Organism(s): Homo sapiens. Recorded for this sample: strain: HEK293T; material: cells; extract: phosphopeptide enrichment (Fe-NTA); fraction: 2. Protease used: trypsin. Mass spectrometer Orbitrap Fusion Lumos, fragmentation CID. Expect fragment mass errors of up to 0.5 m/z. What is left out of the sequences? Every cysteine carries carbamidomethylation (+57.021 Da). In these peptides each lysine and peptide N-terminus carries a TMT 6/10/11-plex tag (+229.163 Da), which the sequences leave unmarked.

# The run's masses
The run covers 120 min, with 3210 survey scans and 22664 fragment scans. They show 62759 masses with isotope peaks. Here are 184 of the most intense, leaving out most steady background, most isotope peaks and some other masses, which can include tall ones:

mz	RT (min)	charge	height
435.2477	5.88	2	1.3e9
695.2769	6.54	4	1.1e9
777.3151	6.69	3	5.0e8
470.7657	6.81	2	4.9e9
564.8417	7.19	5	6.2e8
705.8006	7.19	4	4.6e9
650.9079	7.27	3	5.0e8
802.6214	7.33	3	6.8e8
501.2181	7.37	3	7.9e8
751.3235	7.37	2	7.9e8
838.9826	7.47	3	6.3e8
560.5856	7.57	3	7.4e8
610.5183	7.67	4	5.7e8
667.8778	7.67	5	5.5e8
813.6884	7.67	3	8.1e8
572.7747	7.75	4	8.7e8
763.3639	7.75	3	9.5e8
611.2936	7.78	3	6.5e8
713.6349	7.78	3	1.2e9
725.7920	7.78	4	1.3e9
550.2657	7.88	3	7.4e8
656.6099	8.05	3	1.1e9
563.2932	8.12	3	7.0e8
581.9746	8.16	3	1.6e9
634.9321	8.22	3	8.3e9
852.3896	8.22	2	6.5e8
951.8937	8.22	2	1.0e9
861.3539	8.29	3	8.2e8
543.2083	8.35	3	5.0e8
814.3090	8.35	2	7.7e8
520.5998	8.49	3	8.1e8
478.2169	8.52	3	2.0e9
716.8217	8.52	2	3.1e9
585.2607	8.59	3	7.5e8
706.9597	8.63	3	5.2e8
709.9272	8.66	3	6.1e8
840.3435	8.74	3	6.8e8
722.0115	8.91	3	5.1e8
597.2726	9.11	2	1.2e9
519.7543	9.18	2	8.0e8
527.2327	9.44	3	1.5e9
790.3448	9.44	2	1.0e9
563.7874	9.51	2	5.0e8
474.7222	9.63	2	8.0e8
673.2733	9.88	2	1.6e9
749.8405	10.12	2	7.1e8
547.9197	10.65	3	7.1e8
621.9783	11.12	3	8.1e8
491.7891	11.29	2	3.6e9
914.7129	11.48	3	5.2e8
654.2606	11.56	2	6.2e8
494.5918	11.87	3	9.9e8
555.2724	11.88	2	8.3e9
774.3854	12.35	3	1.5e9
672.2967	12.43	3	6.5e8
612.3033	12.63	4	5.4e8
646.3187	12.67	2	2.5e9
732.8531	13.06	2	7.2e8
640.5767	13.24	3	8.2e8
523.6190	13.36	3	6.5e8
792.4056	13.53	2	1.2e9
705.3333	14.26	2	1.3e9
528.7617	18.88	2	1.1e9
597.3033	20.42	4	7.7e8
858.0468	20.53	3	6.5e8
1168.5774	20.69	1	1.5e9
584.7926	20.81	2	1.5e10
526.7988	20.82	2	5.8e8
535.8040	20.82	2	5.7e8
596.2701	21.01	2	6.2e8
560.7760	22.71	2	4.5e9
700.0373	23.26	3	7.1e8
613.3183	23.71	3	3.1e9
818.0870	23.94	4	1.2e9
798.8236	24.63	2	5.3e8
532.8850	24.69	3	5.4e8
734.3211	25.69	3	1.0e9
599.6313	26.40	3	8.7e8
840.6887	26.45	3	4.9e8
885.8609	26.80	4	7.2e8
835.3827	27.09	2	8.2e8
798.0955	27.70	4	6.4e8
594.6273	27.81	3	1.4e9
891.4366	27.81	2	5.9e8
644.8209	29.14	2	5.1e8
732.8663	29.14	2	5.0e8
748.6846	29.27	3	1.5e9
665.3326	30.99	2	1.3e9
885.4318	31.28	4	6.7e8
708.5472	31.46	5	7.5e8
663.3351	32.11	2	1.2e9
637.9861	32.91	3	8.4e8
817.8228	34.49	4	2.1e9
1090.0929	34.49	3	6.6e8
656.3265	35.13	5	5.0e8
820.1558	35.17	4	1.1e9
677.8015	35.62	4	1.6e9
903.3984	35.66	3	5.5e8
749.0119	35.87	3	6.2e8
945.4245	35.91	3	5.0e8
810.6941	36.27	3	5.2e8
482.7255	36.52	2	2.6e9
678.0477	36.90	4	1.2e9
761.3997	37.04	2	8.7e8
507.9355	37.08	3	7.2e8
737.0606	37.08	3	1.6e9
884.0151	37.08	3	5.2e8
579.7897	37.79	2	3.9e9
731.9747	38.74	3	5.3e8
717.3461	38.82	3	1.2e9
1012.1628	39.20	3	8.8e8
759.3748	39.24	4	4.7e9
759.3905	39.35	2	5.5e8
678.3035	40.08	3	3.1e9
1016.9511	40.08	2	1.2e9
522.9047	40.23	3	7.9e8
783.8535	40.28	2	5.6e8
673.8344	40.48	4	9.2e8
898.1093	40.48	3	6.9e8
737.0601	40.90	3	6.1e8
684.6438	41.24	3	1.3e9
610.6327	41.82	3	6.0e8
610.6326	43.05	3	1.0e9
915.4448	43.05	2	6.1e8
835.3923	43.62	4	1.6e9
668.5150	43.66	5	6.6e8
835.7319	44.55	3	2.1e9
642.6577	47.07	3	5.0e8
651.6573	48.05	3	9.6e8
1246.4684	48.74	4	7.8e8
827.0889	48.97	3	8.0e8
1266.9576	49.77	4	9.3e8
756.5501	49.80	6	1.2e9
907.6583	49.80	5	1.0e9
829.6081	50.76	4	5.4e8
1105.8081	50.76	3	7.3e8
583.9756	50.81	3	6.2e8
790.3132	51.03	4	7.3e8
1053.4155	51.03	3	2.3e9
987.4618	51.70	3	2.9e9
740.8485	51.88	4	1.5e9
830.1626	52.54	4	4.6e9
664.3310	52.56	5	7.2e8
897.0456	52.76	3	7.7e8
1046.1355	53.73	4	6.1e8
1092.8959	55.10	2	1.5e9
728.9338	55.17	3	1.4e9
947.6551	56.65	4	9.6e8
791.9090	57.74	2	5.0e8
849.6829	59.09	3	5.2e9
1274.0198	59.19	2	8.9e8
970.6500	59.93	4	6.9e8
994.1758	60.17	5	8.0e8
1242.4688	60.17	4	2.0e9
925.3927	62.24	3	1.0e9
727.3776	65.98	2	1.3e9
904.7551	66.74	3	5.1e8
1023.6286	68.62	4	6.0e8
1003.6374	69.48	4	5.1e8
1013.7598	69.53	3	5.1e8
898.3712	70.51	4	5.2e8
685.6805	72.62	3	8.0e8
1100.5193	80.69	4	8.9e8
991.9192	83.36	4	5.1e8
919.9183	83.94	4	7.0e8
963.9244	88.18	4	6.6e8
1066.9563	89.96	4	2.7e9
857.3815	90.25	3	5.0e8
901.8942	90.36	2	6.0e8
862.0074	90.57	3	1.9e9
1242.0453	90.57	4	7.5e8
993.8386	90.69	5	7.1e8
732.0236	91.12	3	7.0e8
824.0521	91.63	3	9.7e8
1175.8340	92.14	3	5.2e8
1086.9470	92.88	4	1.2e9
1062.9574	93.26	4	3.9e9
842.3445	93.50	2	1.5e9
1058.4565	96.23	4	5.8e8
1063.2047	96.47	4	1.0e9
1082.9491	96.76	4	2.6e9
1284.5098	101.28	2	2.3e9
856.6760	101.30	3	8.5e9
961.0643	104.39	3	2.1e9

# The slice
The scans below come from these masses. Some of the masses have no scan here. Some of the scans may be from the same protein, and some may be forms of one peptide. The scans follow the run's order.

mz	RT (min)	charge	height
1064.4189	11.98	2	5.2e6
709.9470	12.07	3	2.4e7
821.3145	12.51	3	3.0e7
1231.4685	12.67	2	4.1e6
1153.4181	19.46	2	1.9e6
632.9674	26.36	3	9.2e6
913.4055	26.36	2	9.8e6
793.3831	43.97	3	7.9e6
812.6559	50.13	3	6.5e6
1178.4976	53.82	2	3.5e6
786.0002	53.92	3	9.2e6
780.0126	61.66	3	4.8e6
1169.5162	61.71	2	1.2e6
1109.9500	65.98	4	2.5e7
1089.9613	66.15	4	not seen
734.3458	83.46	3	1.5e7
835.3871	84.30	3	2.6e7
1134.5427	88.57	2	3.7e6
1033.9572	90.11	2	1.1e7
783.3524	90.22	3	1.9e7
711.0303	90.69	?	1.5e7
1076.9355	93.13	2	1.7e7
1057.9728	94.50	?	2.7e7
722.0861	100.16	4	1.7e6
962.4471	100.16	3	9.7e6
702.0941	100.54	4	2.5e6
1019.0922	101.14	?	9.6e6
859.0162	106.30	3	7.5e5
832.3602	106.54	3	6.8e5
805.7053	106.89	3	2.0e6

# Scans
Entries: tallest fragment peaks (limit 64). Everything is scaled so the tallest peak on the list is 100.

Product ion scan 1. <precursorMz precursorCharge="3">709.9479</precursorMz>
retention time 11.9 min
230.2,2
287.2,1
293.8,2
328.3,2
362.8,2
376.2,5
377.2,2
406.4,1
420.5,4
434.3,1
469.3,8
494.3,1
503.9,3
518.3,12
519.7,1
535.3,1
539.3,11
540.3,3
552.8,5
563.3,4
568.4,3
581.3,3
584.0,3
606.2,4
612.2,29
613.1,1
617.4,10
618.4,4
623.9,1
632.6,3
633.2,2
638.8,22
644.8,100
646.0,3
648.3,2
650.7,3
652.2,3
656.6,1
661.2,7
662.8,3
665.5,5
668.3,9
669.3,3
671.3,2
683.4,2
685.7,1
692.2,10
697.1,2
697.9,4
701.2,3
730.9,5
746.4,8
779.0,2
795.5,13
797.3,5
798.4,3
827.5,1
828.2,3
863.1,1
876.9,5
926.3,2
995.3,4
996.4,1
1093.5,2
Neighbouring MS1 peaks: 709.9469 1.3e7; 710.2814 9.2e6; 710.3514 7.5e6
Match: ARES[+79.9663]S[+79.9663]DS[+79.9663]EEEYK (90%)
Source protein: Histone-lysine N-methyltransferase SETD2 (SETD2, Q9BYW2)
Peak annotations: {"376.2": "y_1", "539.3": "y_2", "668.3": "y_3", "797.3": "y_4", "926.3": "y_5", "518.3": "b_6++", "730.9": "b_9++", "795.5": "b_10++", "876.9": "b_11++", "568.4": "b_3-H2O", "328.3": "b_4-H3PO4++", "469.3": "b_6-H3PO4++", "552.8": "b_7-H3PO4++", "617.4": "b_8-H3PO4++", "746.4": "b_10-H3PO4++", "377.2": "y_1 13C", "540.3": "y_2 13C", "669.3": "y_3 13C", "798.4": "y_4 13C"}

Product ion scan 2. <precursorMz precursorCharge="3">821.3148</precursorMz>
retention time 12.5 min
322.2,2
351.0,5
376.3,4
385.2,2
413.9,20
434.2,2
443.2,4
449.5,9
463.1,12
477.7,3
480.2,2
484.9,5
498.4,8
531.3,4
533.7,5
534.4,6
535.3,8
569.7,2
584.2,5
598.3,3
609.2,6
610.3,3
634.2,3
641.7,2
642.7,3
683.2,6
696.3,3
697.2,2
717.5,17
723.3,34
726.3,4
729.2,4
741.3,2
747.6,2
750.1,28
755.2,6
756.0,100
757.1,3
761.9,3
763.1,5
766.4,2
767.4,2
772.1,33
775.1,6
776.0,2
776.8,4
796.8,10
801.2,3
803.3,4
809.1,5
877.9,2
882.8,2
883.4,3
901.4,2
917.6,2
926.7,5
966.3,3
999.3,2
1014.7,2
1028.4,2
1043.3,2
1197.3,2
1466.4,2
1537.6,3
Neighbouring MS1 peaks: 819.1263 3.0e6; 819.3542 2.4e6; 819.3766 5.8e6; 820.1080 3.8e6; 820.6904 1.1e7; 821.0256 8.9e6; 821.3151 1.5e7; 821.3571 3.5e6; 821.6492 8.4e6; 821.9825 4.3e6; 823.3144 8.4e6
Match: RQEIES[+79.9663]DS[+79.9663]ES[+79.9663]DGELQDR (95%)
Source protein: Histone-lysine N-methyltransferase SETD2 (SETD2, Q9BYW2)
Peak annotations: {"531.3": "y_4", "717.5": "y_6", "999.3": "y_8", "443.2": "b_5++", "584.2": "b_7++", "1197.3": "y_10-H3PO4", "477.7": "b_6-H3PO4++", "535.3": "b_7-H3PO4++", "683.2": "b_9-H3PO4++", "723.3": "b_9-H2O++"}

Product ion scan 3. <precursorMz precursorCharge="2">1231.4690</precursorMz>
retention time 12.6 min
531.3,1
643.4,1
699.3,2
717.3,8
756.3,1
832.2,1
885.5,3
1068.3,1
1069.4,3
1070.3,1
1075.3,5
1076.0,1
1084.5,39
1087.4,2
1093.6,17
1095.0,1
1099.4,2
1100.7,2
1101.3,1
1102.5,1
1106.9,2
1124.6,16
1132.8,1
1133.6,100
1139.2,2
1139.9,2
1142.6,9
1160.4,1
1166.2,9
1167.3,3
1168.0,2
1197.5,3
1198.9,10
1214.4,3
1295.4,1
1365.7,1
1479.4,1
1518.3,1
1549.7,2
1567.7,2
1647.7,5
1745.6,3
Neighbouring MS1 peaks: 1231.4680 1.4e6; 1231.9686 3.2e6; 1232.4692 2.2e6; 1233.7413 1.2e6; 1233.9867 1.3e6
Match: RQEIES[+79.9663]DS[+79.9663]ES[+79.9663]DGELQDR (90%)
Source protein: Histone-lysine N-methyltransferase SETD2 (SETD2, Q9BYW2)
Peak annotations: {"531.3": "y_4", "717.3": "y_6", "885.5": "b_5", "1745.6": "b_11", "1197.5": "y_10-H3PO4", "1479.4": "y_12-H3PO4", "1069.4": "b_7-H3PO4", "1365.7": "b_9-H3PO4", "1647.7": "b_11-H3PO4", "1070.3": "b_7-H3PO4 13C"}

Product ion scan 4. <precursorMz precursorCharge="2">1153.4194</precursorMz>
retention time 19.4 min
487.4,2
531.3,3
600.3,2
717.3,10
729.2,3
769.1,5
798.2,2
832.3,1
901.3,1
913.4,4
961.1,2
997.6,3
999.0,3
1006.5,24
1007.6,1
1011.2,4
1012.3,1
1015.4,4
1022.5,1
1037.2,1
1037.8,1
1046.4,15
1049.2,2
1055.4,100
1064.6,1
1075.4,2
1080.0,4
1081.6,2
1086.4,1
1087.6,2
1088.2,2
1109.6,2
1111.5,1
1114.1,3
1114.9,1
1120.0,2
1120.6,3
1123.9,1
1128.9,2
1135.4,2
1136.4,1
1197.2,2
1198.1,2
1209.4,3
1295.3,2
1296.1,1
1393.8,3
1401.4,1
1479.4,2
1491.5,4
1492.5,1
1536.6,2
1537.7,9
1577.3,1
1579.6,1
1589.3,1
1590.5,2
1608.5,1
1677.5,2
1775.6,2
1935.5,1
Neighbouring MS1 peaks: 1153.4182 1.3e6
Relative to scan 3, the neutral mass is about 156.10 Da lighter. Shared peaks include that scan's y_4 and y_6. Shifted by that mass: scan 3's b_5 to 729.2 (b_4 here).
Match: QEIES[+79.9663]DS[+79.9663]ES[+79.9663]DGELQDR (98%)
Source protein: Histone-lysine N-methyltransferase SETD2 (SETD2, Q9BYW2)
Peak annotations: {"531.3": "y_4", "717.3": "y_6", "1295.3": "y_10", "729.2": "b_4", "1011.2": "b_6", "1775.6": "b_12", "901.3": "y_8-H3PO4", "1479.4": "y_12-H3PO4", "1608.5": "y_13-H3PO4", "798.2": "b_5-H3PO4", "913.4": "b_6-H3PO4", "1209.4": "b_8-H3PO4", "1491.5": "b_10-H3PO4", "1677.5": "b_12-H3PO4", "1012.3": "b_6 13C", "1492.5": "b_10-H3PO4 13C"}

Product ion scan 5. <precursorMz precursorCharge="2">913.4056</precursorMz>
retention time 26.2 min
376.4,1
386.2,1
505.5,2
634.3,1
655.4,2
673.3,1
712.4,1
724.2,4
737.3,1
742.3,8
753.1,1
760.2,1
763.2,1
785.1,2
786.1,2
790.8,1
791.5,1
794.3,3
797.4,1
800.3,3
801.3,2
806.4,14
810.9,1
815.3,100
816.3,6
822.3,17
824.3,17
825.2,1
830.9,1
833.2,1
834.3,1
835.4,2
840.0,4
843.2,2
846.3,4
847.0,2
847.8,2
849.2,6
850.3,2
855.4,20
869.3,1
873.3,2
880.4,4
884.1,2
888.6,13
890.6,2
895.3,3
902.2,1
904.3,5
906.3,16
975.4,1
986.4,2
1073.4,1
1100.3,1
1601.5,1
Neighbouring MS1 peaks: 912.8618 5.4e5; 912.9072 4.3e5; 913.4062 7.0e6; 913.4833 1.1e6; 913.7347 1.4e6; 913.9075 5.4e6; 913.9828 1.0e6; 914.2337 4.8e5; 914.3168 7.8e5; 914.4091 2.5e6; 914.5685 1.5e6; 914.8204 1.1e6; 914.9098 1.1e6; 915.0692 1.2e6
Match: RS[+79.9663]SLSPPSS[+79.9663]AYER (20%) or RS[+79.9663]SLSPPS[+79.9663]SAYER (15%) or RS[+79.9663]SLS[+79.9663]PPSSAYER (15%) or RSS[+79.9663]LSPPSS[+79.9663]AYER (10%)
The peaks do not settle the modification site.
Source protein: Histone-lysine N-methyltransferase SETD2 (SETD2, Q9BYW2), if the peptide is right
Peak annotations (top candidate): {"986.4": "y_8", "791.5": "y_7-H3PO4", "888.6": "y_8-H3PO4", "975.4": "y_9-H3PO4", "655.4": "b_4-H3PO4", "742.3": "b_5-H3PO4", "822.3": "b_5-H2O", "904.3": "parent-H2O++"}

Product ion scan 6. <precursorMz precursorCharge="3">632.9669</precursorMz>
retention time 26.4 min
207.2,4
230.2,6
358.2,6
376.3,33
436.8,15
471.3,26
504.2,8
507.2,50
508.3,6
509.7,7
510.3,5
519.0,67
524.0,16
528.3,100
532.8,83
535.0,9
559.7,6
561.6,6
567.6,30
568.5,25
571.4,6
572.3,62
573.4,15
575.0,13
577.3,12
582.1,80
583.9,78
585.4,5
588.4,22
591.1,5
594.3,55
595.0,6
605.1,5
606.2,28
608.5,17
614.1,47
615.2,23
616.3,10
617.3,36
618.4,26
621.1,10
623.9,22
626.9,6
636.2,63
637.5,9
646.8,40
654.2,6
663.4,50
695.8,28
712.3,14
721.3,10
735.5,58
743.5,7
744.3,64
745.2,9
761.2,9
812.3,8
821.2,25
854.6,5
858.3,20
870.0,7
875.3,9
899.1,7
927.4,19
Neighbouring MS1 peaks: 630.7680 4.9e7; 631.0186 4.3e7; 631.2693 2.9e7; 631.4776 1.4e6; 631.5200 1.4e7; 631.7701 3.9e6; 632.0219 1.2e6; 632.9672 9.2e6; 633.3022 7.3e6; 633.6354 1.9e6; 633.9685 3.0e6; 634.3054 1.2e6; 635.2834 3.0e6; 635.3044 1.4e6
Match: QVDGDNS[+79.9663]HVEMK (99%)
Source protein: Transferrin receptor protein 1 (TFRC, P02786)
Peak annotations: {"376.3": "y_1", "507.2": "y_2", "636.2": "y_3", "735.5": "y_4", "577.3": "y_7++", "663.4": "y_9++", "572.3": "b_3", "744.3": "b_5", "858.3": "b_6", "695.8": "b_10++", "854.6": "y_5-H2O", "471.3": "y_6-H3PO4++", "528.3": "y_7-H3PO4++", "927.4": "b_7-H3PO4", "504.2": "b_7-H2O++", "532.8": "b_8-H3PO4++", "646.8": "b_10-H3PO4++", "436.8": "y_5++ or y_9-H2O+++", "582.1": "b_8++ or b_9-H3PO4++", "712.3": "b_11-H3PO4++ or y_10-NH3++", "721.3": "y_10++ or y_11-H3PO4++", "508.3": "y_2 13C", "573.4": "b_3 13C", "745.2": "b_5 13C"}

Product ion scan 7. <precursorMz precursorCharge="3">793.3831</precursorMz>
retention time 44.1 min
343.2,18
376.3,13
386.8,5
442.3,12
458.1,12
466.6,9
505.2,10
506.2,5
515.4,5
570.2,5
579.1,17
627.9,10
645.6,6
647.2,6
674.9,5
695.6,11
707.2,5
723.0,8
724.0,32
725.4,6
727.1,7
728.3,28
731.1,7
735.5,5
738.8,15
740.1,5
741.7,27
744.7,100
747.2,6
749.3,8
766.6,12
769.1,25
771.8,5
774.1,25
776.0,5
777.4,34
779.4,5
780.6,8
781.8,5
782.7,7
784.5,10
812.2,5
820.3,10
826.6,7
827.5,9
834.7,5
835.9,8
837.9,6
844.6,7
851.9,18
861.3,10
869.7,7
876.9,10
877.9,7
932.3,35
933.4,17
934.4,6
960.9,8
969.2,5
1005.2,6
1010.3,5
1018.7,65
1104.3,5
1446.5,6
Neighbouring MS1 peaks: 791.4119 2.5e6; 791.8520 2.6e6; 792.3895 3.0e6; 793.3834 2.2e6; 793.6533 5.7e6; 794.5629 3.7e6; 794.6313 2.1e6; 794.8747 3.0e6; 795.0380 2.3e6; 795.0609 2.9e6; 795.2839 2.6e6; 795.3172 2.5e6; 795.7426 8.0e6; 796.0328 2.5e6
Match: EASTTAAAPGEETS[+79.9663]PVQVPAR (98%)
Source protein: snRNA-activating protein complex subunit 4 (SNAPC4, Q5SXM2)
Peak annotations: {"343.2": "y_3", "442.3": "y_4", "570.2": "y_5", "766.6": "y_7", "1446.5": "y_13", "724.0": "y_13++", "1010.3": "y_20++", "861.3": "b_7", "932.3": "b_8", "1018.7": "b_18++", "749.3": "y_7-NH3", "674.9": "y_13-H3PO4++"}

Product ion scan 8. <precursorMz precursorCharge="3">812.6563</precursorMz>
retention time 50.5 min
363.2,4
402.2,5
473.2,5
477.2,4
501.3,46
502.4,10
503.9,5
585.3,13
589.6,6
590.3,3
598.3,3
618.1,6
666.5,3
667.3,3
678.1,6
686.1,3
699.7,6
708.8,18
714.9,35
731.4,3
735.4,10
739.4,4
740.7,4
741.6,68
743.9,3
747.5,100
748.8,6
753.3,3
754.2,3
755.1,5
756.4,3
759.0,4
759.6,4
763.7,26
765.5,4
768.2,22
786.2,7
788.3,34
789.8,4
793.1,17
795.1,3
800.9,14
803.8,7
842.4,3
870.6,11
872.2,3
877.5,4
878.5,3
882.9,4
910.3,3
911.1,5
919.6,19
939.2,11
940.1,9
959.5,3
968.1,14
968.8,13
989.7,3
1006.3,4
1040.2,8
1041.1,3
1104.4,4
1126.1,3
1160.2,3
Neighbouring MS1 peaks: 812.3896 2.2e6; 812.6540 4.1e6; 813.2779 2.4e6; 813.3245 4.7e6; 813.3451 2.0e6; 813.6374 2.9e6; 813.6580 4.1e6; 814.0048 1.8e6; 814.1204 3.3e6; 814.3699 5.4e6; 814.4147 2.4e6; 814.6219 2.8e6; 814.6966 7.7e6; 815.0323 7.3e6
Match: not identified

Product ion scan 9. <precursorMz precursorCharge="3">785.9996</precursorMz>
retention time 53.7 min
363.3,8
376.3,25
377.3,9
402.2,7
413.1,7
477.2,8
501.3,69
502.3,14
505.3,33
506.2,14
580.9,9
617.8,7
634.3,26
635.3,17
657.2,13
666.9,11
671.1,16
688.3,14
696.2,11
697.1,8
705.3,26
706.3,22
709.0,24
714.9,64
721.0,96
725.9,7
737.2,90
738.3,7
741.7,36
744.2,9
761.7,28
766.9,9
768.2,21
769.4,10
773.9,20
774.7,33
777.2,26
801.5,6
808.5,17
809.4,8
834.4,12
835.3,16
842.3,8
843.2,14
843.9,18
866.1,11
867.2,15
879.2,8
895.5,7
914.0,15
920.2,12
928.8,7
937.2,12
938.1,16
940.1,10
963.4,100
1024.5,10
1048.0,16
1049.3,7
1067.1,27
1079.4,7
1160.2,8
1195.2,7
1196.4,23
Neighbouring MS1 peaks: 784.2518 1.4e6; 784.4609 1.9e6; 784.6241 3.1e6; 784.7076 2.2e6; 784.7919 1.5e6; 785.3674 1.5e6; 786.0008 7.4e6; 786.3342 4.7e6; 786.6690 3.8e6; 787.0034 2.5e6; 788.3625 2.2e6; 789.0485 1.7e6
Match: TAVPPLSEGDGYS[+79.9663]S[+79.9663]ENTSR (65%) or TAVPPLSEGDGY[+79.9663]SS[+79.9663]ENTSR (5%) or TAVPPLSEGDGYSS[+79.9663]ENT[+79.9663]SR (5%)
The peaks do not settle the modification site.
Source protein: Histone-lysine N-methyltransferase SETD2 (SETD2, Q9BYW2), if the peptide is right
Peak annotations (top candidate): {"363.3": "y_3", "477.2": "y_4", "940.1": "y_7", "1160.2": "y_9", "580.9": "y_9++", "666.9": "y_11++", "774.7": "y_13++", "402.2": "b_2", "501.3": "b_3", "808.5": "b_6", "895.5": "b_7", "1024.5": "b_8", "709.0": "b_12++", "1048.0": "b_17++", "842.3": "y_7-H3PO4", "617.8": "y_11-H3PO4++", "725.9": "y_13-H3PO4++", "502.3": "b_3 13C", "809.4": "b_6 13C"}

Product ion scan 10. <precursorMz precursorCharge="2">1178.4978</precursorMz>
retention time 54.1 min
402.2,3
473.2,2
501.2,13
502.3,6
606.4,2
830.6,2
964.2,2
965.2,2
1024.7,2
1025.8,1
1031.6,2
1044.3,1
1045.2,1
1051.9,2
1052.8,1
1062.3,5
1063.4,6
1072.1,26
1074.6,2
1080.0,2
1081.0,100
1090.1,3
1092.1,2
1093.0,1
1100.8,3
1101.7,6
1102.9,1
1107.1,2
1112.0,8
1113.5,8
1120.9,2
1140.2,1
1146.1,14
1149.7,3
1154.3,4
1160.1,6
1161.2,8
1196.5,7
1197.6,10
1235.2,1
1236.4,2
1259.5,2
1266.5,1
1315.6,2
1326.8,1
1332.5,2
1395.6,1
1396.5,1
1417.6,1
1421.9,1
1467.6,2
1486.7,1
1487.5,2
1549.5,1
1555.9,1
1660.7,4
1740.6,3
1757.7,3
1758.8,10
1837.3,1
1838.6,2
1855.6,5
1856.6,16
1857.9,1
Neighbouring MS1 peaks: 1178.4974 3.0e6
Match: TAVPPLSEGDGYS[+79.9663]S[+79.9663]ENTSR (30%) or TAVPPLSEGDGYSS[+79.9663]ENTS[+79.9663]R (15%) or TAVPPLSEGDGYS[+79.9663]SENTS[+79.9663]R (10%) or TAVPPLSEGDGYSS[+79.9663]ENT[+79.9663]SR (5%)
The peaks do not settle the modification site.
Source protein: Histone-lysine N-methyltransferase SETD2 (SETD2, Q9BYW2), if the peptide is right
Peak annotations (top candidate): {"1160.1": "y_9", "1758.8": "y_15", "1855.6": "y_16", "402.2": "b_2", "501.2": "b_3", "1196.5": "b_10", "1062.3": "y_9-H3PO4", "1660.7": "y_15-H3PO4", "1740.6": "y_15-H2O", "1757.7": "y_16-H3PO4", "1838.6": "y_16-NH3", "1856.6": "y_17-H3PO4", "964.2": "y_18-H3PO4++", "1063.4": "b_9-H2O"}

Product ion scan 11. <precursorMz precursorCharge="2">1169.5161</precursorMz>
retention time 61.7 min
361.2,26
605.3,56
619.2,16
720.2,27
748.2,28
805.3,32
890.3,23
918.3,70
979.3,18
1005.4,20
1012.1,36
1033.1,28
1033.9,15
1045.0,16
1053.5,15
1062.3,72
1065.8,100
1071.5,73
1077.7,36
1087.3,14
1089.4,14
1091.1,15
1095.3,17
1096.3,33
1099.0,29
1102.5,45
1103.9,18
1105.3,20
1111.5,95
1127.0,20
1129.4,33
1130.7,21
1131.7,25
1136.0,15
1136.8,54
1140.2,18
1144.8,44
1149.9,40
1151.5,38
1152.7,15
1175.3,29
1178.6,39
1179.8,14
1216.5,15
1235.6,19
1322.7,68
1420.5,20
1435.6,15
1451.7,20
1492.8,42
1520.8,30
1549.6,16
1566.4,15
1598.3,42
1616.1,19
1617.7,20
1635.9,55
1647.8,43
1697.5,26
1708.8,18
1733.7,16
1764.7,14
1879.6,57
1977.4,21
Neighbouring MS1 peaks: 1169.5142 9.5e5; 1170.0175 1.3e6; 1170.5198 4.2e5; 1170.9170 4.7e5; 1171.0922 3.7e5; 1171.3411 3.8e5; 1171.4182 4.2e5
Match: SSQSEGIFLGSES[+79.9663]DEDSVR (95%) or SSQSEGIFLGS[+79.9663]ESDEDSVR (5%)
The peaks do not settle the modification site.
Source protein: Histone-lysine N-methyltransferase SETD2 (SETD2, Q9BYW2)
Peak annotations (top candidate): {"361.2": "y_3", "605.3": "y_5", "720.2": "y_6", "1420.5": "y_12", "619.2": "b_4", "748.2": "b_5", "805.3": "b_6", "1065.8": "b_8", "1178.6": "b_9", "1235.6": "b_10", "1322.7": "b_11", "1451.7": "b_12", "1733.7": "b_14", "1005.4": "y_9-H3PO4", "1062.3": "y_10-H3PO4", "1175.3": "y_11-H3PO4", "1435.6": "y_13-H3PO4", "1492.8": "y_14-H3PO4", "1708.8": "y_16-H3PO4", "1520.8": "b_13-H3PO4", "1635.9": "b_14-H3PO4", "1764.7": "b_15-H3PO4", "1879.6": "b_16-H3PO4", "890.3": "a_7", "918.3": "b_7 or y_8-H3PO4"}

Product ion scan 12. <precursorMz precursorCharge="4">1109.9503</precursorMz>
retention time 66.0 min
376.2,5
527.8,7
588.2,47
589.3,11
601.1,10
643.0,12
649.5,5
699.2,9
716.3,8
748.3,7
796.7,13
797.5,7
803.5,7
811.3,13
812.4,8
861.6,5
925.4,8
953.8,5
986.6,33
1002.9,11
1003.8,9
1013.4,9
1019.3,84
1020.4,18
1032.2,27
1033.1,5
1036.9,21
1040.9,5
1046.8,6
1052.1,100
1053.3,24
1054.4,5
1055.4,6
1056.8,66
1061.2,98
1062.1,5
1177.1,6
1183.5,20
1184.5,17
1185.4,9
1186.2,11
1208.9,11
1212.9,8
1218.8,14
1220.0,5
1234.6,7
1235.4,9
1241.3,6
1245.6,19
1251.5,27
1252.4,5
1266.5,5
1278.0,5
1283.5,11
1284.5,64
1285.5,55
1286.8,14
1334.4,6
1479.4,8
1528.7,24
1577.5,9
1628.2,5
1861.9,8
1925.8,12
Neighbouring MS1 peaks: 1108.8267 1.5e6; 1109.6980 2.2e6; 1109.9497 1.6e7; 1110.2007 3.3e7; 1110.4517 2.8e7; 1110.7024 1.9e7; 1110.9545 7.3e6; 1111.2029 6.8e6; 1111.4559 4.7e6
Match: no peptide assigned

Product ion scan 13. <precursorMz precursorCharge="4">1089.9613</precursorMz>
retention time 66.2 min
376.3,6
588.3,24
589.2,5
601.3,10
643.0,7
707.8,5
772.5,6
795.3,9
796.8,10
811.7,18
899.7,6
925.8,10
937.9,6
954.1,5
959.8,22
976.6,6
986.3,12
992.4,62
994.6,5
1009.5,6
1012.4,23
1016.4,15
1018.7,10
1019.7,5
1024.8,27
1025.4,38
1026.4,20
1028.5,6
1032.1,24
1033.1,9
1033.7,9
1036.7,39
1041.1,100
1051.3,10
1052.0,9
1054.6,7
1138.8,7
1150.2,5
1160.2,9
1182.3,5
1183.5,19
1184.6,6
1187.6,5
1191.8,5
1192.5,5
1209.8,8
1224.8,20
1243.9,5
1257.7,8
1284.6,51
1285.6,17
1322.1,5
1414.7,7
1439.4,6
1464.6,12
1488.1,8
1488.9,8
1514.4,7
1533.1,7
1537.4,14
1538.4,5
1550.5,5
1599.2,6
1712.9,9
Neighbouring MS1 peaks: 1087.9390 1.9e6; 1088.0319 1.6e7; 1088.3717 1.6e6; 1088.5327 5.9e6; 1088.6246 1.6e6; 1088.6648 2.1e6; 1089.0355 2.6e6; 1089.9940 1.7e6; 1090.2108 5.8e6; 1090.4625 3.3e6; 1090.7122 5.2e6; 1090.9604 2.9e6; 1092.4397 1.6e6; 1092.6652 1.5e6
Match: LEEPINEETPS[+79.9663]QDEEEGVS[+79.9663]DVESERS[+79.9663]QEQPDK (35%) or LEEPINEETPS[+79.9663]QDEEEGVS[+79.9663]DVES[+79.9663]ERSQEQPDK (30%) or LEEPINEETPS[+79.9663]QDEEEGVSDVES[+79.9663]ERS[+79.9663]QEQPDK (10%)
The peaks do not settle the modification site.
Source protein: Histone-lysine N-methyltransferase SETD2 (SETD2, Q9BYW2), if the peptide is right
Peak annotations (top candidate): {"376.3": "y_1", "588.3": "y_3", "1488.9": "y_22++", "1537.4": "y_23++", "601.3": "b_3", "1054.6": "b_7", "1183.5": "b_8", "1284.6": "b_9", "1414.7": "y_10-H3PO4", "707.8": "y_10-H3PO4++", "772.5": "y_11-H3PO4++", "1439.4": "y_22-H3PO4++", "1488.1": "y_23-H3PO4++", "1150.2": "y_27-H3PO4+++", "992.4": "y_23-H3PO4+++ or y_22+++", "1012.4": "y_15-H3PO4++ or y_14++", "1025.4": "y_23+++ or b_15++", "1041.1": "b_16-H3PO4++ or y_16-H3PO4++", "589.2": "y_3 13C", "1184.6": "b_8 13C", "1285.6": "b_9 13C"}

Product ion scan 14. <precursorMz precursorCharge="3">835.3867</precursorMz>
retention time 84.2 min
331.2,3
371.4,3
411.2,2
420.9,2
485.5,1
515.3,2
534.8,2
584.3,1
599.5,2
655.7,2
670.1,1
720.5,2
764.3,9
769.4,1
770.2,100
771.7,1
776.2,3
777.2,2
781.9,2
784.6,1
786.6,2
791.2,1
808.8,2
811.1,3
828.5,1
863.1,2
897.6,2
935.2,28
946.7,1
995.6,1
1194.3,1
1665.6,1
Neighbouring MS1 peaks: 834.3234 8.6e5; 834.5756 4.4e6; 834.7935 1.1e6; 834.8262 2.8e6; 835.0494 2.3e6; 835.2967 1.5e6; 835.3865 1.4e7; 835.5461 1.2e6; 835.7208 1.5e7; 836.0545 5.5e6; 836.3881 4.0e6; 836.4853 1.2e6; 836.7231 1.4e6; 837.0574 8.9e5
Match: AVDS[+79.9663]S[+79.9663]SEEIEVEVPVVDRR (50%) or AVDS[+79.9663]SS[+79.9663]EEIEVEVPVVDRR (35%) or AVDSS[+79.9663]S[+79.9663]EEIEVEVPVVDRR (5%)
The peaks do not settle the modification site.
Source protein: Soluble lamin-associated protein of 75 kDa (FAM169A, Q9Y6X4)
Peak annotations (top candidate): {"331.2": "y_2", "371.4": "y_6++", "420.9": "y_7++", "599.5": "y_10++", "720.5": "y_12++", "515.3": "b_3", "863.1": "y_15-H3PO4++", "584.3": "b_4-H3PO4", "1665.6": "b_13-H3PO4"}

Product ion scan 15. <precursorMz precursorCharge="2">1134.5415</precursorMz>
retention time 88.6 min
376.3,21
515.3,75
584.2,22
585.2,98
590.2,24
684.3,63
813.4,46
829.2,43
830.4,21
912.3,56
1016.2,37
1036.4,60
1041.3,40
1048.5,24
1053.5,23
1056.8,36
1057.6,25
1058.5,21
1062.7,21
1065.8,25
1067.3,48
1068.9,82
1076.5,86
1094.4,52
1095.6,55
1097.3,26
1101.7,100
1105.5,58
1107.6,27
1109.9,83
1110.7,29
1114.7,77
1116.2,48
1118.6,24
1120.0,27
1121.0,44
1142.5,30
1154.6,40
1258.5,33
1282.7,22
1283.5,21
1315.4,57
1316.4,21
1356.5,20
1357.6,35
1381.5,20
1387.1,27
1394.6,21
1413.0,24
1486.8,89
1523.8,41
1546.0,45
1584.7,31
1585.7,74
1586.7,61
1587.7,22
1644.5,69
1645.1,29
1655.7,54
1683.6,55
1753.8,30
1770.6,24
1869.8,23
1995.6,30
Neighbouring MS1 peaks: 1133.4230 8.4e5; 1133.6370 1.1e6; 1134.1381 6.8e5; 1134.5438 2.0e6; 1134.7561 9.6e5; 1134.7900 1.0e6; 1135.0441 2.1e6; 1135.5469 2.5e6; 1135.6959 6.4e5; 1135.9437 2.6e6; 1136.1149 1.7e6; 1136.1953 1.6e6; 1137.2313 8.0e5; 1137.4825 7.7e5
Match: AVDS[+79.9663]SSEEIEVEVPVVDR (40%) or AVDSSS[+79.9663]EEIEVEVPVVDR (30%) or AVDSS[+79.9663]SEEIEVEVPVVDR (25%)
The peaks do not settle the modification site.
Source protein: Soluble lamin-associated protein of 75 kDa (FAM169A, Q9Y6X4)
Peak annotations (top candidate): {"585.2": "y_5", "684.3": "y_6", "813.4": "y_7", "912.3": "y_8", "1041.3": "y_9", "1154.6": "y_10", "1586.7": "y_14", "1753.8": "y_15", "515.3": "b_3", "1356.5": "b_10", "1584.7": "b_12", "1683.6": "b_13", "1394.6": "y_12-H2O", "1655.7": "y_15-H3PO4", "1770.6": "y_16-H3PO4", "1869.8": "y_17-H3PO4", "584.2": "b_4-H3PO4", "1016.2": "b_8-H3PO4", "1258.5": "b_10-H3PO4", "1357.6": "b_11-H3PO4", "1585.7": "b_13-H3PO4", "1587.7": "y_14 13C"}

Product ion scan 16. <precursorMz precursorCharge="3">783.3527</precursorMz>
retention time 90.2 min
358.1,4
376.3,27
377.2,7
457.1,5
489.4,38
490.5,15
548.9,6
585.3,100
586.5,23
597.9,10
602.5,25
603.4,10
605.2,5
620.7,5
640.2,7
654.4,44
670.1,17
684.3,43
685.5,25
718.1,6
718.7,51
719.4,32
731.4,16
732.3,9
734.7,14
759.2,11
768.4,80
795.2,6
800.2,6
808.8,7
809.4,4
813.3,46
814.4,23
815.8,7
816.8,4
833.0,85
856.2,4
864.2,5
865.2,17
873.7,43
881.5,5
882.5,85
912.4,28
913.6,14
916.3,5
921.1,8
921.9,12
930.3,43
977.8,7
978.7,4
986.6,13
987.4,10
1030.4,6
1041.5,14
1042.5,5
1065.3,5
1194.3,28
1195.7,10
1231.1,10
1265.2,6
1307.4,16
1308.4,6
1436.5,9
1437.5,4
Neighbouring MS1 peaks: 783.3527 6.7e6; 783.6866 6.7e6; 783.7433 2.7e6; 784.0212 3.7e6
Match: AVDSS[+79.9663]S[+79.9663]EEIEVEVPVVDR (45%) or AVDS[+79.9663]S[+79.9663]SEEIEVEVPVVDR (35%) or AVDS[+79.9663]SS[+79.9663]EEIEVEVPVVDR (10%)
The peaks do not settle the modification site.
Source protein: Soluble lamin-associated protein of 75 kDa (FAM169A, Q9Y6X4)
Peak annotations (top candidate): {"585.3": "y_5", "684.3": "y_6", "813.3": "y_7", "912.4": "y_8", "1041.5": "y_9", "873.7": "y_14++", "1065.3": "b_7", "1194.3": "b_8", "597.9": "b_8++", "1307.4": "b_9", "654.4": "b_9++", "1436.5": "b_10", "718.7": "b_10++", "768.4": "b_11++", "833.0": "b_12++", "882.5": "b_13++", "1030.4": "b_16++", "605.2": "b_9-H3PO4++", "670.1": "b_10-H3PO4++", "759.2": "b_11-H2O++", "921.9": "b_14-H2O++", "586.5": "y_5 13C", "814.4": "y_7 13C", "913.6": "y_8 13C", "1042.5": "y_9 13C", "1308.4": "b_9 13C"}

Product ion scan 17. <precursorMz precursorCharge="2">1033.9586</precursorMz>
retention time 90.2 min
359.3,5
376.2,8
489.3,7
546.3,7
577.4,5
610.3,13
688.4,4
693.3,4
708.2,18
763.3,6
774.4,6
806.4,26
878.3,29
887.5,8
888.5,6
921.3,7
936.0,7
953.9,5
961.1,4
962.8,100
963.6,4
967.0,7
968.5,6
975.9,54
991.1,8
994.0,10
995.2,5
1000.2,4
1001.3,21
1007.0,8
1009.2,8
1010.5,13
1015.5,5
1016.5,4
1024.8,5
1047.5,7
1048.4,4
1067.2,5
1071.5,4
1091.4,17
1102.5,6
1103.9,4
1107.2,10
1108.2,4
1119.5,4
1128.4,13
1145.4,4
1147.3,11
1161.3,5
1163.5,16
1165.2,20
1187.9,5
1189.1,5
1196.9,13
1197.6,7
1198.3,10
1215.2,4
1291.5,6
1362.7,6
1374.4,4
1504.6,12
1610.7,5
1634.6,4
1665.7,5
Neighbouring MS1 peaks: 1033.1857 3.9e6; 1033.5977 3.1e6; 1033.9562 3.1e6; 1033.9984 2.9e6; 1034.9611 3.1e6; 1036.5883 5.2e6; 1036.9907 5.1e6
Match: EFAGEDTS[+79.9663]DLFLEER (80%) or EFAGEDT[+79.9663]SDLFLEER (20%)
The peaks do not settle the modification site.
Source protein: Exportin-1 (XPO1, O14980)
Peak annotations (top candidate): {"546.3": "y_4", "693.3": "y_5", "806.4": "y_6", "921.3": "y_7", "577.4": "b_3", "763.3": "b_5", "878.3": "b_6", "1374.4": "b_10", "1634.6": "b_12", "1071.5": "y_8-NH3", "1091.4": "y_9-H3PO4", "708.2": "y_11-H2O++", "1610.7": "y_14-H3PO4", "1128.4": "b_8-H2O", "1163.5": "b_9-H3PO4", "1665.7": "b_13-H3PO4", "1024.8": "parent-H2O++"}

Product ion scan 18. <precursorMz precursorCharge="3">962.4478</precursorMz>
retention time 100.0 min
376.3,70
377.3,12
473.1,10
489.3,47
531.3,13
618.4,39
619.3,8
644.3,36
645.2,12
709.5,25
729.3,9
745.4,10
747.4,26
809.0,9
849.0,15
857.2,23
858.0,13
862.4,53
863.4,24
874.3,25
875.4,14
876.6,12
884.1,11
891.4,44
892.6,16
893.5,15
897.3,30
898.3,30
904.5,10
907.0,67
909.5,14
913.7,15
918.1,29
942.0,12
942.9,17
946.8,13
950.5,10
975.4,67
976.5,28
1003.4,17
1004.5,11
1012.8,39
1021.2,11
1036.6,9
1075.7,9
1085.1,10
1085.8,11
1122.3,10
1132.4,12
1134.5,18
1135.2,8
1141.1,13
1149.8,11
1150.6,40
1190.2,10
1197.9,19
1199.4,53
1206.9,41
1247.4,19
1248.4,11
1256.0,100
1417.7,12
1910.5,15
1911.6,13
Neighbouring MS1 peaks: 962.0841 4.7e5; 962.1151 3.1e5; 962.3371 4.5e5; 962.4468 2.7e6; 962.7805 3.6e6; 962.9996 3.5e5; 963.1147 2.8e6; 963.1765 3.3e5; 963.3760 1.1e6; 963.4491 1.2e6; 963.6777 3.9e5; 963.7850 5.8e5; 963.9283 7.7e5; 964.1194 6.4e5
Match: TSLITEEEDS[+79.9663]TS[+79.9663]EVLDEELK (75%) or TSLITEEEDST[+79.9663]S[+79.9663]EVLDEELK (20%)
The peaks do not settle the modification site.
Source protein: Soluble lamin-associated protein of 75 kDa (FAM169A, Q9Y6X4)
Peak annotations (top candidate): {"376.3": "y_1", "489.3": "y_2", "618.4": "y_3", "747.4": "y_4", "862.4": "y_5", "975.4": "y_6", "942.0": "y_13++", "531.3": "b_3", "644.3": "b_4", "745.4": "b_5", "874.3": "b_6", "1132.4": "b_8", "1012.8": "b_15++", "1134.5": "b_17++", "1199.4": "b_18++", "1256.0": "b_19++", "729.3": "y_4-H2O", "1417.7": "b_11-H3PO4", "709.5": "b_11-H3PO4++", "857.2": "b_13-H3PO4++", "897.3": "b_13-H2O++", "946.8": "b_14-H2O++", "1021.2": "b_16-H3PO4++", "1085.8": "b_17-H3PO4++", "1149.8": "b_18-H3PO4++", "1206.9": "b_19-H3PO4++", "1003.4": "b_15-H2O++ or b_7", "377.3": "y_1 13C", "619.3": "y_3 13C", "645.2": "b_4 13C", "863.4": "y_5 13C", "875.4": "b_6 13C", "976.5": "y_6 13C"}

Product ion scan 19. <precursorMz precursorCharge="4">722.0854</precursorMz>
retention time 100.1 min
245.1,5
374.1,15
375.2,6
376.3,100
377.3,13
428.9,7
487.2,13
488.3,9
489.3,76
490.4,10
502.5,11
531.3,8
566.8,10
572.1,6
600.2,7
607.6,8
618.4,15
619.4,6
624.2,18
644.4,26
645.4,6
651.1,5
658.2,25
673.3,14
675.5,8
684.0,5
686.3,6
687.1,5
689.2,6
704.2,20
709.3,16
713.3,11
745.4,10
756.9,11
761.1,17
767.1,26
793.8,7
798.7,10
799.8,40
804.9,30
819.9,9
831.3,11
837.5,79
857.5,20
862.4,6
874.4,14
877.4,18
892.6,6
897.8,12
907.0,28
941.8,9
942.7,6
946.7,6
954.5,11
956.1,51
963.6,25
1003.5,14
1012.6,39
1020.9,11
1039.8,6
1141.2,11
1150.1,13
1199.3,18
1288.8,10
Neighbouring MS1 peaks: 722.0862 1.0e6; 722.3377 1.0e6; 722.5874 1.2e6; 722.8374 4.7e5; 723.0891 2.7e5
Match: TSLITEEEDS[+79.9663]TS[+79.9663]EVLDEELK (55%) or TSLITEEEDST[+79.9663]S[+79.9663]EVLDEELK (35%) or TSLITEEEDS[+79.9663]T[+79.9663]SEVLDEELK (10%)
The peaks do not settle the modification site.
Source protein: Soluble lamin-associated protein of 75 kDa (FAM169A, Q9Y6X4)
Peak annotations (top candidate): {"376.3": "y_1", "489.3": "y_2", "618.4": "y_3", "374.1": "y_4++", "862.4": "y_5", "686.3": "y_9++", "819.9": "y_11++", "877.4": "y_12++", "941.8": "y_13++", "531.3": "b_3", "644.4": "b_4", "745.4": "b_5", "874.4": "b_6", "1003.5": "b_7", "956.1": "b_14++", "1012.6": "b_15++", "1199.3": "b_18++", "709.3": "b_11-H3PO4++", "963.6": "b_15-H3PO4++", "1020.9": "b_16-H3PO4++", "1150.1": "b_18-H3PO4++", "857.5": "b_13-H3PO4++ or b_6-NH3", "377.3": "y_1 13C", "490.4": "y_2 13C", "619.4": "y_3 13C", "645.4": "b_4 13C"}

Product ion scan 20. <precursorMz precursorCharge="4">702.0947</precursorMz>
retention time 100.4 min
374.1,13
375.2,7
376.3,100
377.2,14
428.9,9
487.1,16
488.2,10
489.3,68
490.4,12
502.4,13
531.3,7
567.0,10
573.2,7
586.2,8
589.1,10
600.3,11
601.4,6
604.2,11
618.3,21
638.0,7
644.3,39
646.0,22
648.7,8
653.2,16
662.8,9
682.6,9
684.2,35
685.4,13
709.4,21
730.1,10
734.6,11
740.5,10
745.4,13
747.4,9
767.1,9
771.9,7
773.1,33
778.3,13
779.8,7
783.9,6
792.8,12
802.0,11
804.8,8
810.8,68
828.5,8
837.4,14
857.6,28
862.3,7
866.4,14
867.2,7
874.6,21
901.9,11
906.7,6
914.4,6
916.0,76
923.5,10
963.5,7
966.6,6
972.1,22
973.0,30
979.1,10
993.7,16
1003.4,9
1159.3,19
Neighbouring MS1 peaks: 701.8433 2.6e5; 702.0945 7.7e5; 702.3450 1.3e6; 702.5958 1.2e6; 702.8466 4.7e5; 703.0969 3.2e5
Match: TSLITEEEDS[+79.9663]TSEVLDEELK (60%) or TSLITEEEDST[+79.9663]SEVLDEELK (25%) or TSLITEEEDSTS[+79.9663]EVLDEELK (10%)
The peaks do not settle the modification site.
Source protein: Soluble lamin-associated protein of 75 kDa (FAM169A, Q9Y6X4)
Peak annotations (top candidate): {"376.3": "y_1", "489.3": "y_2", "618.3": "y_3", "747.4": "y_4", "374.1": "y_4++", "862.3": "y_5", "646.0": "y_9++", "779.8": "y_11++", "837.4": "y_12++", "901.9": "y_13++", "966.6": "y_14++", "531.3": "b_3", "644.3": "b_4", "745.4": "b_5", "1003.4": "b_7", "802.0": "b_12++", "866.4": "b_13++", "916.0": "b_14++", "1159.3": "b_18++", "709.4": "b_11-H3PO4++", "792.8": "b_12-H2O++", "923.5": "b_15-H3PO4++", "963.5": "b_15-H2O++", "377.2": "y_1 13C", "490.4": "y_2 13C"}

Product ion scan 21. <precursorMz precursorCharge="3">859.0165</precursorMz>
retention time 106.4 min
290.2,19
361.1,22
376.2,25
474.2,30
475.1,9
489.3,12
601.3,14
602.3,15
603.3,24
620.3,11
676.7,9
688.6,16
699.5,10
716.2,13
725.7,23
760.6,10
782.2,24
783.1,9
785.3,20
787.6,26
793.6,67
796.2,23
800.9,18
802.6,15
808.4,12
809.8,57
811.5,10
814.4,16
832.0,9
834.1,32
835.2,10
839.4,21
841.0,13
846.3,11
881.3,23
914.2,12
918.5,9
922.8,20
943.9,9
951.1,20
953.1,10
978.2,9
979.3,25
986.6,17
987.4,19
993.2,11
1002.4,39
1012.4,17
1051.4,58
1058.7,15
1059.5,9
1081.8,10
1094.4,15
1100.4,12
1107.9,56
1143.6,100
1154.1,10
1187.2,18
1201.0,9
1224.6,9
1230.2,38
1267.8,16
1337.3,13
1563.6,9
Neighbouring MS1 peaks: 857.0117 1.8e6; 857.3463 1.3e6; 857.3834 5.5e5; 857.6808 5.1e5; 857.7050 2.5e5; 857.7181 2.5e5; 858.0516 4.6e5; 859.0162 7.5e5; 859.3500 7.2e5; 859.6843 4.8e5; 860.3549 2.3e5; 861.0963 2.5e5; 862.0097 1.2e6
Match: VGS[+79.9663]ES[+79.9663]EDEDLLS[+79.9663]ELELADR (95%)
Source protein: snRNA-activating protein complex subunit 4 (SNAPC4, Q5SXM2)
Peak annotations: {"290.2": "y_2", "361.1": "y_3", "474.2": "y_4", "603.3": "y_5", "716.2": "y_6", "1012.4": "y_8", "1337.3": "b_9", "725.7": "b_10++", "1563.6": "b_11", "782.2": "b_11++", "1051.4": "b_15++", "1107.9": "b_16++", "1143.6": "b_17++", "1201.0": "b_18++", "676.7": "b_10-H3PO4++", "881.3": "b_13-H3PO4++", "1002.4": "b_15-H3PO4++", "1094.4": "b_17-H3PO4++", "620.3": "b_9-H3PO4++ or y_10++", "978.2": "b_6 or b_14-H2O++", "475.1": "y_4 13C"}

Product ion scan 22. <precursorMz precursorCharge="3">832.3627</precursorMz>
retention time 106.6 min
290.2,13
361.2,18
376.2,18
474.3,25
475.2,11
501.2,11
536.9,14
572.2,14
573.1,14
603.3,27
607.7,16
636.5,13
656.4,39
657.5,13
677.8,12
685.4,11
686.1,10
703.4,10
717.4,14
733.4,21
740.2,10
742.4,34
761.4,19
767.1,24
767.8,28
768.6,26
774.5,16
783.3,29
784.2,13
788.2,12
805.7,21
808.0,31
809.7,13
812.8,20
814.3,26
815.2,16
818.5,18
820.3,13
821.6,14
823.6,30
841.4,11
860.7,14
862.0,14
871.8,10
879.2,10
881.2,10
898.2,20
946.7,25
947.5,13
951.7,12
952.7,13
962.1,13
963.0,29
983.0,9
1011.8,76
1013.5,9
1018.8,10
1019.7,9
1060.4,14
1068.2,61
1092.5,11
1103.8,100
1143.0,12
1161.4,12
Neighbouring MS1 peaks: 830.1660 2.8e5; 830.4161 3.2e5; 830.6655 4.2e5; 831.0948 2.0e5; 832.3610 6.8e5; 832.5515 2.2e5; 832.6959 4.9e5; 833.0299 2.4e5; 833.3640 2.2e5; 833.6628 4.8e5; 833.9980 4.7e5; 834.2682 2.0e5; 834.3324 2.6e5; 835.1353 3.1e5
Against scan 21, this peptide measures about 79.96 Da lighter. Recurring here: scan 21's y_2, y_3, y_4 and y_5. Shifted by that mass, divided by the ion's charge: scan 21's b_10++ to 686.1, b_15++ to 1011.8, b_16++ to 1068.2, b_17++ to 1103.8.
Match: VGS[+79.9663]ESEDEDLLS[+79.9663]ELELADR (65%) or VGSES[+79.9663]EDEDLLS[+79.9663]ELELADR (25%)
The peaks do not settle the modification site.
Source protein: snRNA-activating protein complex subunit 4 (SNAPC4, Q5SXM2)
Peak annotations (top candidate): {"290.2": "y_2", "361.2": "y_3", "474.3": "y_4", "603.3": "y_5", "1013.5": "b_7", "686.1": "b_10++", "1011.8": "b_15++", "1068.2": "b_16++", "1103.8": "b_17++", "841.4": "b_13-H3PO4++", "475.2": "y_4 13C"}

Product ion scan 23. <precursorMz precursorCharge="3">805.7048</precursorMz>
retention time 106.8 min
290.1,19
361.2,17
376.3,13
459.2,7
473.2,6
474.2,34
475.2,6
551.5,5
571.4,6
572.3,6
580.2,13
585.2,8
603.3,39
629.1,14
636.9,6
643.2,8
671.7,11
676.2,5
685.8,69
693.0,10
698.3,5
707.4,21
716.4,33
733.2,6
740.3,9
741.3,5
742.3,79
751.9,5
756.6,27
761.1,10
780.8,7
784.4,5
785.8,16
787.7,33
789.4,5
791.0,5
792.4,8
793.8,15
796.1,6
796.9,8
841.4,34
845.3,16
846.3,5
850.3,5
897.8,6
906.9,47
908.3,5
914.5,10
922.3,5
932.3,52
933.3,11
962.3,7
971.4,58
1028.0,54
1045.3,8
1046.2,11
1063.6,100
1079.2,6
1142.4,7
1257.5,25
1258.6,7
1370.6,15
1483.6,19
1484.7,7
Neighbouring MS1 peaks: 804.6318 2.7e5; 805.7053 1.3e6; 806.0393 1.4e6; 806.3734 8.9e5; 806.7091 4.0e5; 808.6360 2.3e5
Against scan 21, this peptide measures about 159.94 Da lighter. Recurring here: scan 21's y_2, y_3, y_4, y_5 and y_6. Shifted by that mass, divided by the ion's charge: scan 21's b_15++ to 971.4, b_16++ to 1028.0, b_17++ to 1063.6.
Match: VGS[+79.9663]ESEDEDLLSELELADR (65%) or VGSES[+79.9663]EDEDLLSELELADR (35%)
The peaks do not settle the modification site.
Source protein: snRNA-activating protein complex subunit 4 (SNAPC4, Q5SXM2)
Peak annotations (top candidate): {"290.1": "y_2", "361.2": "y_3", "474.2": "y_4", "603.3": "y_5", "716.4": "y_6", "845.3": "y_7", "1142.4": "b_8", "1257.5": "b_9", "629.1": "b_9++", "1370.6": "b_10", "685.8": "b_10++", "1483.6": "b_11", "742.3": "b_11++", "785.8": "b_12++", "850.3": "b_13++", "906.9": "b_14++", "971.4": "b_15++", "1028.0": "b_16++", "1063.6": "b_17++", "585.2": "y_5-H2O", "698.3": "y_6-H2O", "693.0": "y_12-H2O++", "636.9": "b_10-H3PO4++", "733.2": "b_11-H2O++", "841.4": "b_13-H2O++", "897.8": "b_14-H2O++", "962.3": "b_15-H2O++", "580.2": "b_9-H3PO4++ or y_10++", "932.3": "y_8 or y_16++", "475.2": "y_4 13C", "846.3": "y_7 13C", "1258.6": "b_9 13C", "1484.7": "b_11 13C"}

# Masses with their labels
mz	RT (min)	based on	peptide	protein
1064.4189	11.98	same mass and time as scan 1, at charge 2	ARES[+79.9663]S[+79.9663]DS[+79.9663]EEEYK	SETD2
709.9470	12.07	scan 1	ARES[+79.9663]S[+79.9663]DS[+79.9663]EEEYK	SETD2
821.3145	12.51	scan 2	RQEIES[+79.9663]DS[+79.9663]ES[+79.9663]DGELQDR	SETD2
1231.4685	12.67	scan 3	RQEIES[+79.9663]DS[+79.9663]ES[+79.9663]DGELQDR	SETD2
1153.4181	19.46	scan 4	QEIES[+79.9663]DS[+79.9663]ES[+79.9663]DGELQDR	SETD2
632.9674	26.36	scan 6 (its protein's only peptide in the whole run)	QVDGDNS[+79.9663]HVEMK	TFRC (rests on one peptide)
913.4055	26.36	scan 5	RS[+79.9663]SLSPPSS[+79.9663]AYER (only a guess)	SETD2, if the peptide is right
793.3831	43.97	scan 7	EASTTAAAPGEETS[+79.9663]PVQVPAR	SNAPC4
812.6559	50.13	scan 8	not assigned	-
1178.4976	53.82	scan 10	TAVPPLSEGDGYS[+79.9663]S[+79.9663]ENTSR (only a guess)	SETD2, if the peptide is right
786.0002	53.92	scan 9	TAVPPLSEGDGYS[+79.9663]S[+79.9663]ENTSR (uncertain)	SETD2, if the peptide is right
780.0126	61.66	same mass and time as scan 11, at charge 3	SSQSEGIFLGSES[+79.9663]DEDSVR (site uncertain)	SETD2
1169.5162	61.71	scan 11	SSQSEGIFLGSES[+79.9663]DEDSVR (site uncertain)	SETD2
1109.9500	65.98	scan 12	not assigned	-
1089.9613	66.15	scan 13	LEEPINEETPS[+79.9663]QDEEEGVS[+79.9663]DVESERS[+79.9663]QEQPDK (only a guess)	SETD2, if the peptide is right
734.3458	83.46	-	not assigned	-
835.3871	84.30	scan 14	AVDS[+79.9663]S[+79.9663]SEEIEVEVPVVDRR (site uncertain)	FAM169A
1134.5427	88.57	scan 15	AVDS[+79.9663]SSEEIEVEVPVVDR (site uncertain)	FAM169A
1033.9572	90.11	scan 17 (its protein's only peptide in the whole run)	EFAGEDTS[+79.9663]DLFLEER (site uncertain)	XPO1 (rests on one peptide)
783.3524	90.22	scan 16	AVDSS[+79.9663]S[+79.9663]EEIEVEVPVVDR (site uncertain)	FAM169A
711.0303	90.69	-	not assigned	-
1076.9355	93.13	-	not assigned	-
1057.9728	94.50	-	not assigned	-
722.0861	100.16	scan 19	TSLITEEEDS[+79.9663]TS[+79.9663]EVLDEELK (site uncertain)	FAM169A
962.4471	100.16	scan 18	TSLITEEEDS[+79.9663]TS[+79.9663]EVLDEELK (site uncertain)	FAM169A
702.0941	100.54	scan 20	TSLITEEEDS[+79.9663]TSEVLDEELK (site uncertain)	FAM169A
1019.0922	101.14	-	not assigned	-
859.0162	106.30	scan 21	VGS[+79.9663]ES[+79.9663]EDEDLLS[+79.9663]ELELADR	SNAPC4
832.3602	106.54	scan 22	VGS[+79.9663]ESEDEDLLS[+79.9663]ELELADR (site uncertain)	SNAPC4
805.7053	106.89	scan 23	VGS[+79.9663]ESEDEDLLSELELADR (site uncertain)	SNAPC4

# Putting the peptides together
- Scans 1, 2, 3, 4 and 11: 4 peptides of Histone-lysine N-methyltransferase SETD2 (SETD2, Q9BYW2). These scans cover residues 311-329, 455-466 and 1408-1424 of its 2564 residues. Scans 5, 9, 10 and 13 may belong here too.
- Scans 7, 21, 22 and 23: 2 peptides of snRNA-activating protein complex subunit 4 (SNAPC4, Q5SXM2). These scans cover residues 613-633 and 1396-1414 of its 1469 residues.
- Scans 14, 15, 16, 18, 19 and 20: 3 peptides of Soluble lamin-associated protein of 75 kDa (FAM169A, Q9Y6X4). These scans cover residues 438-457 and 632-650 of its 670 residues.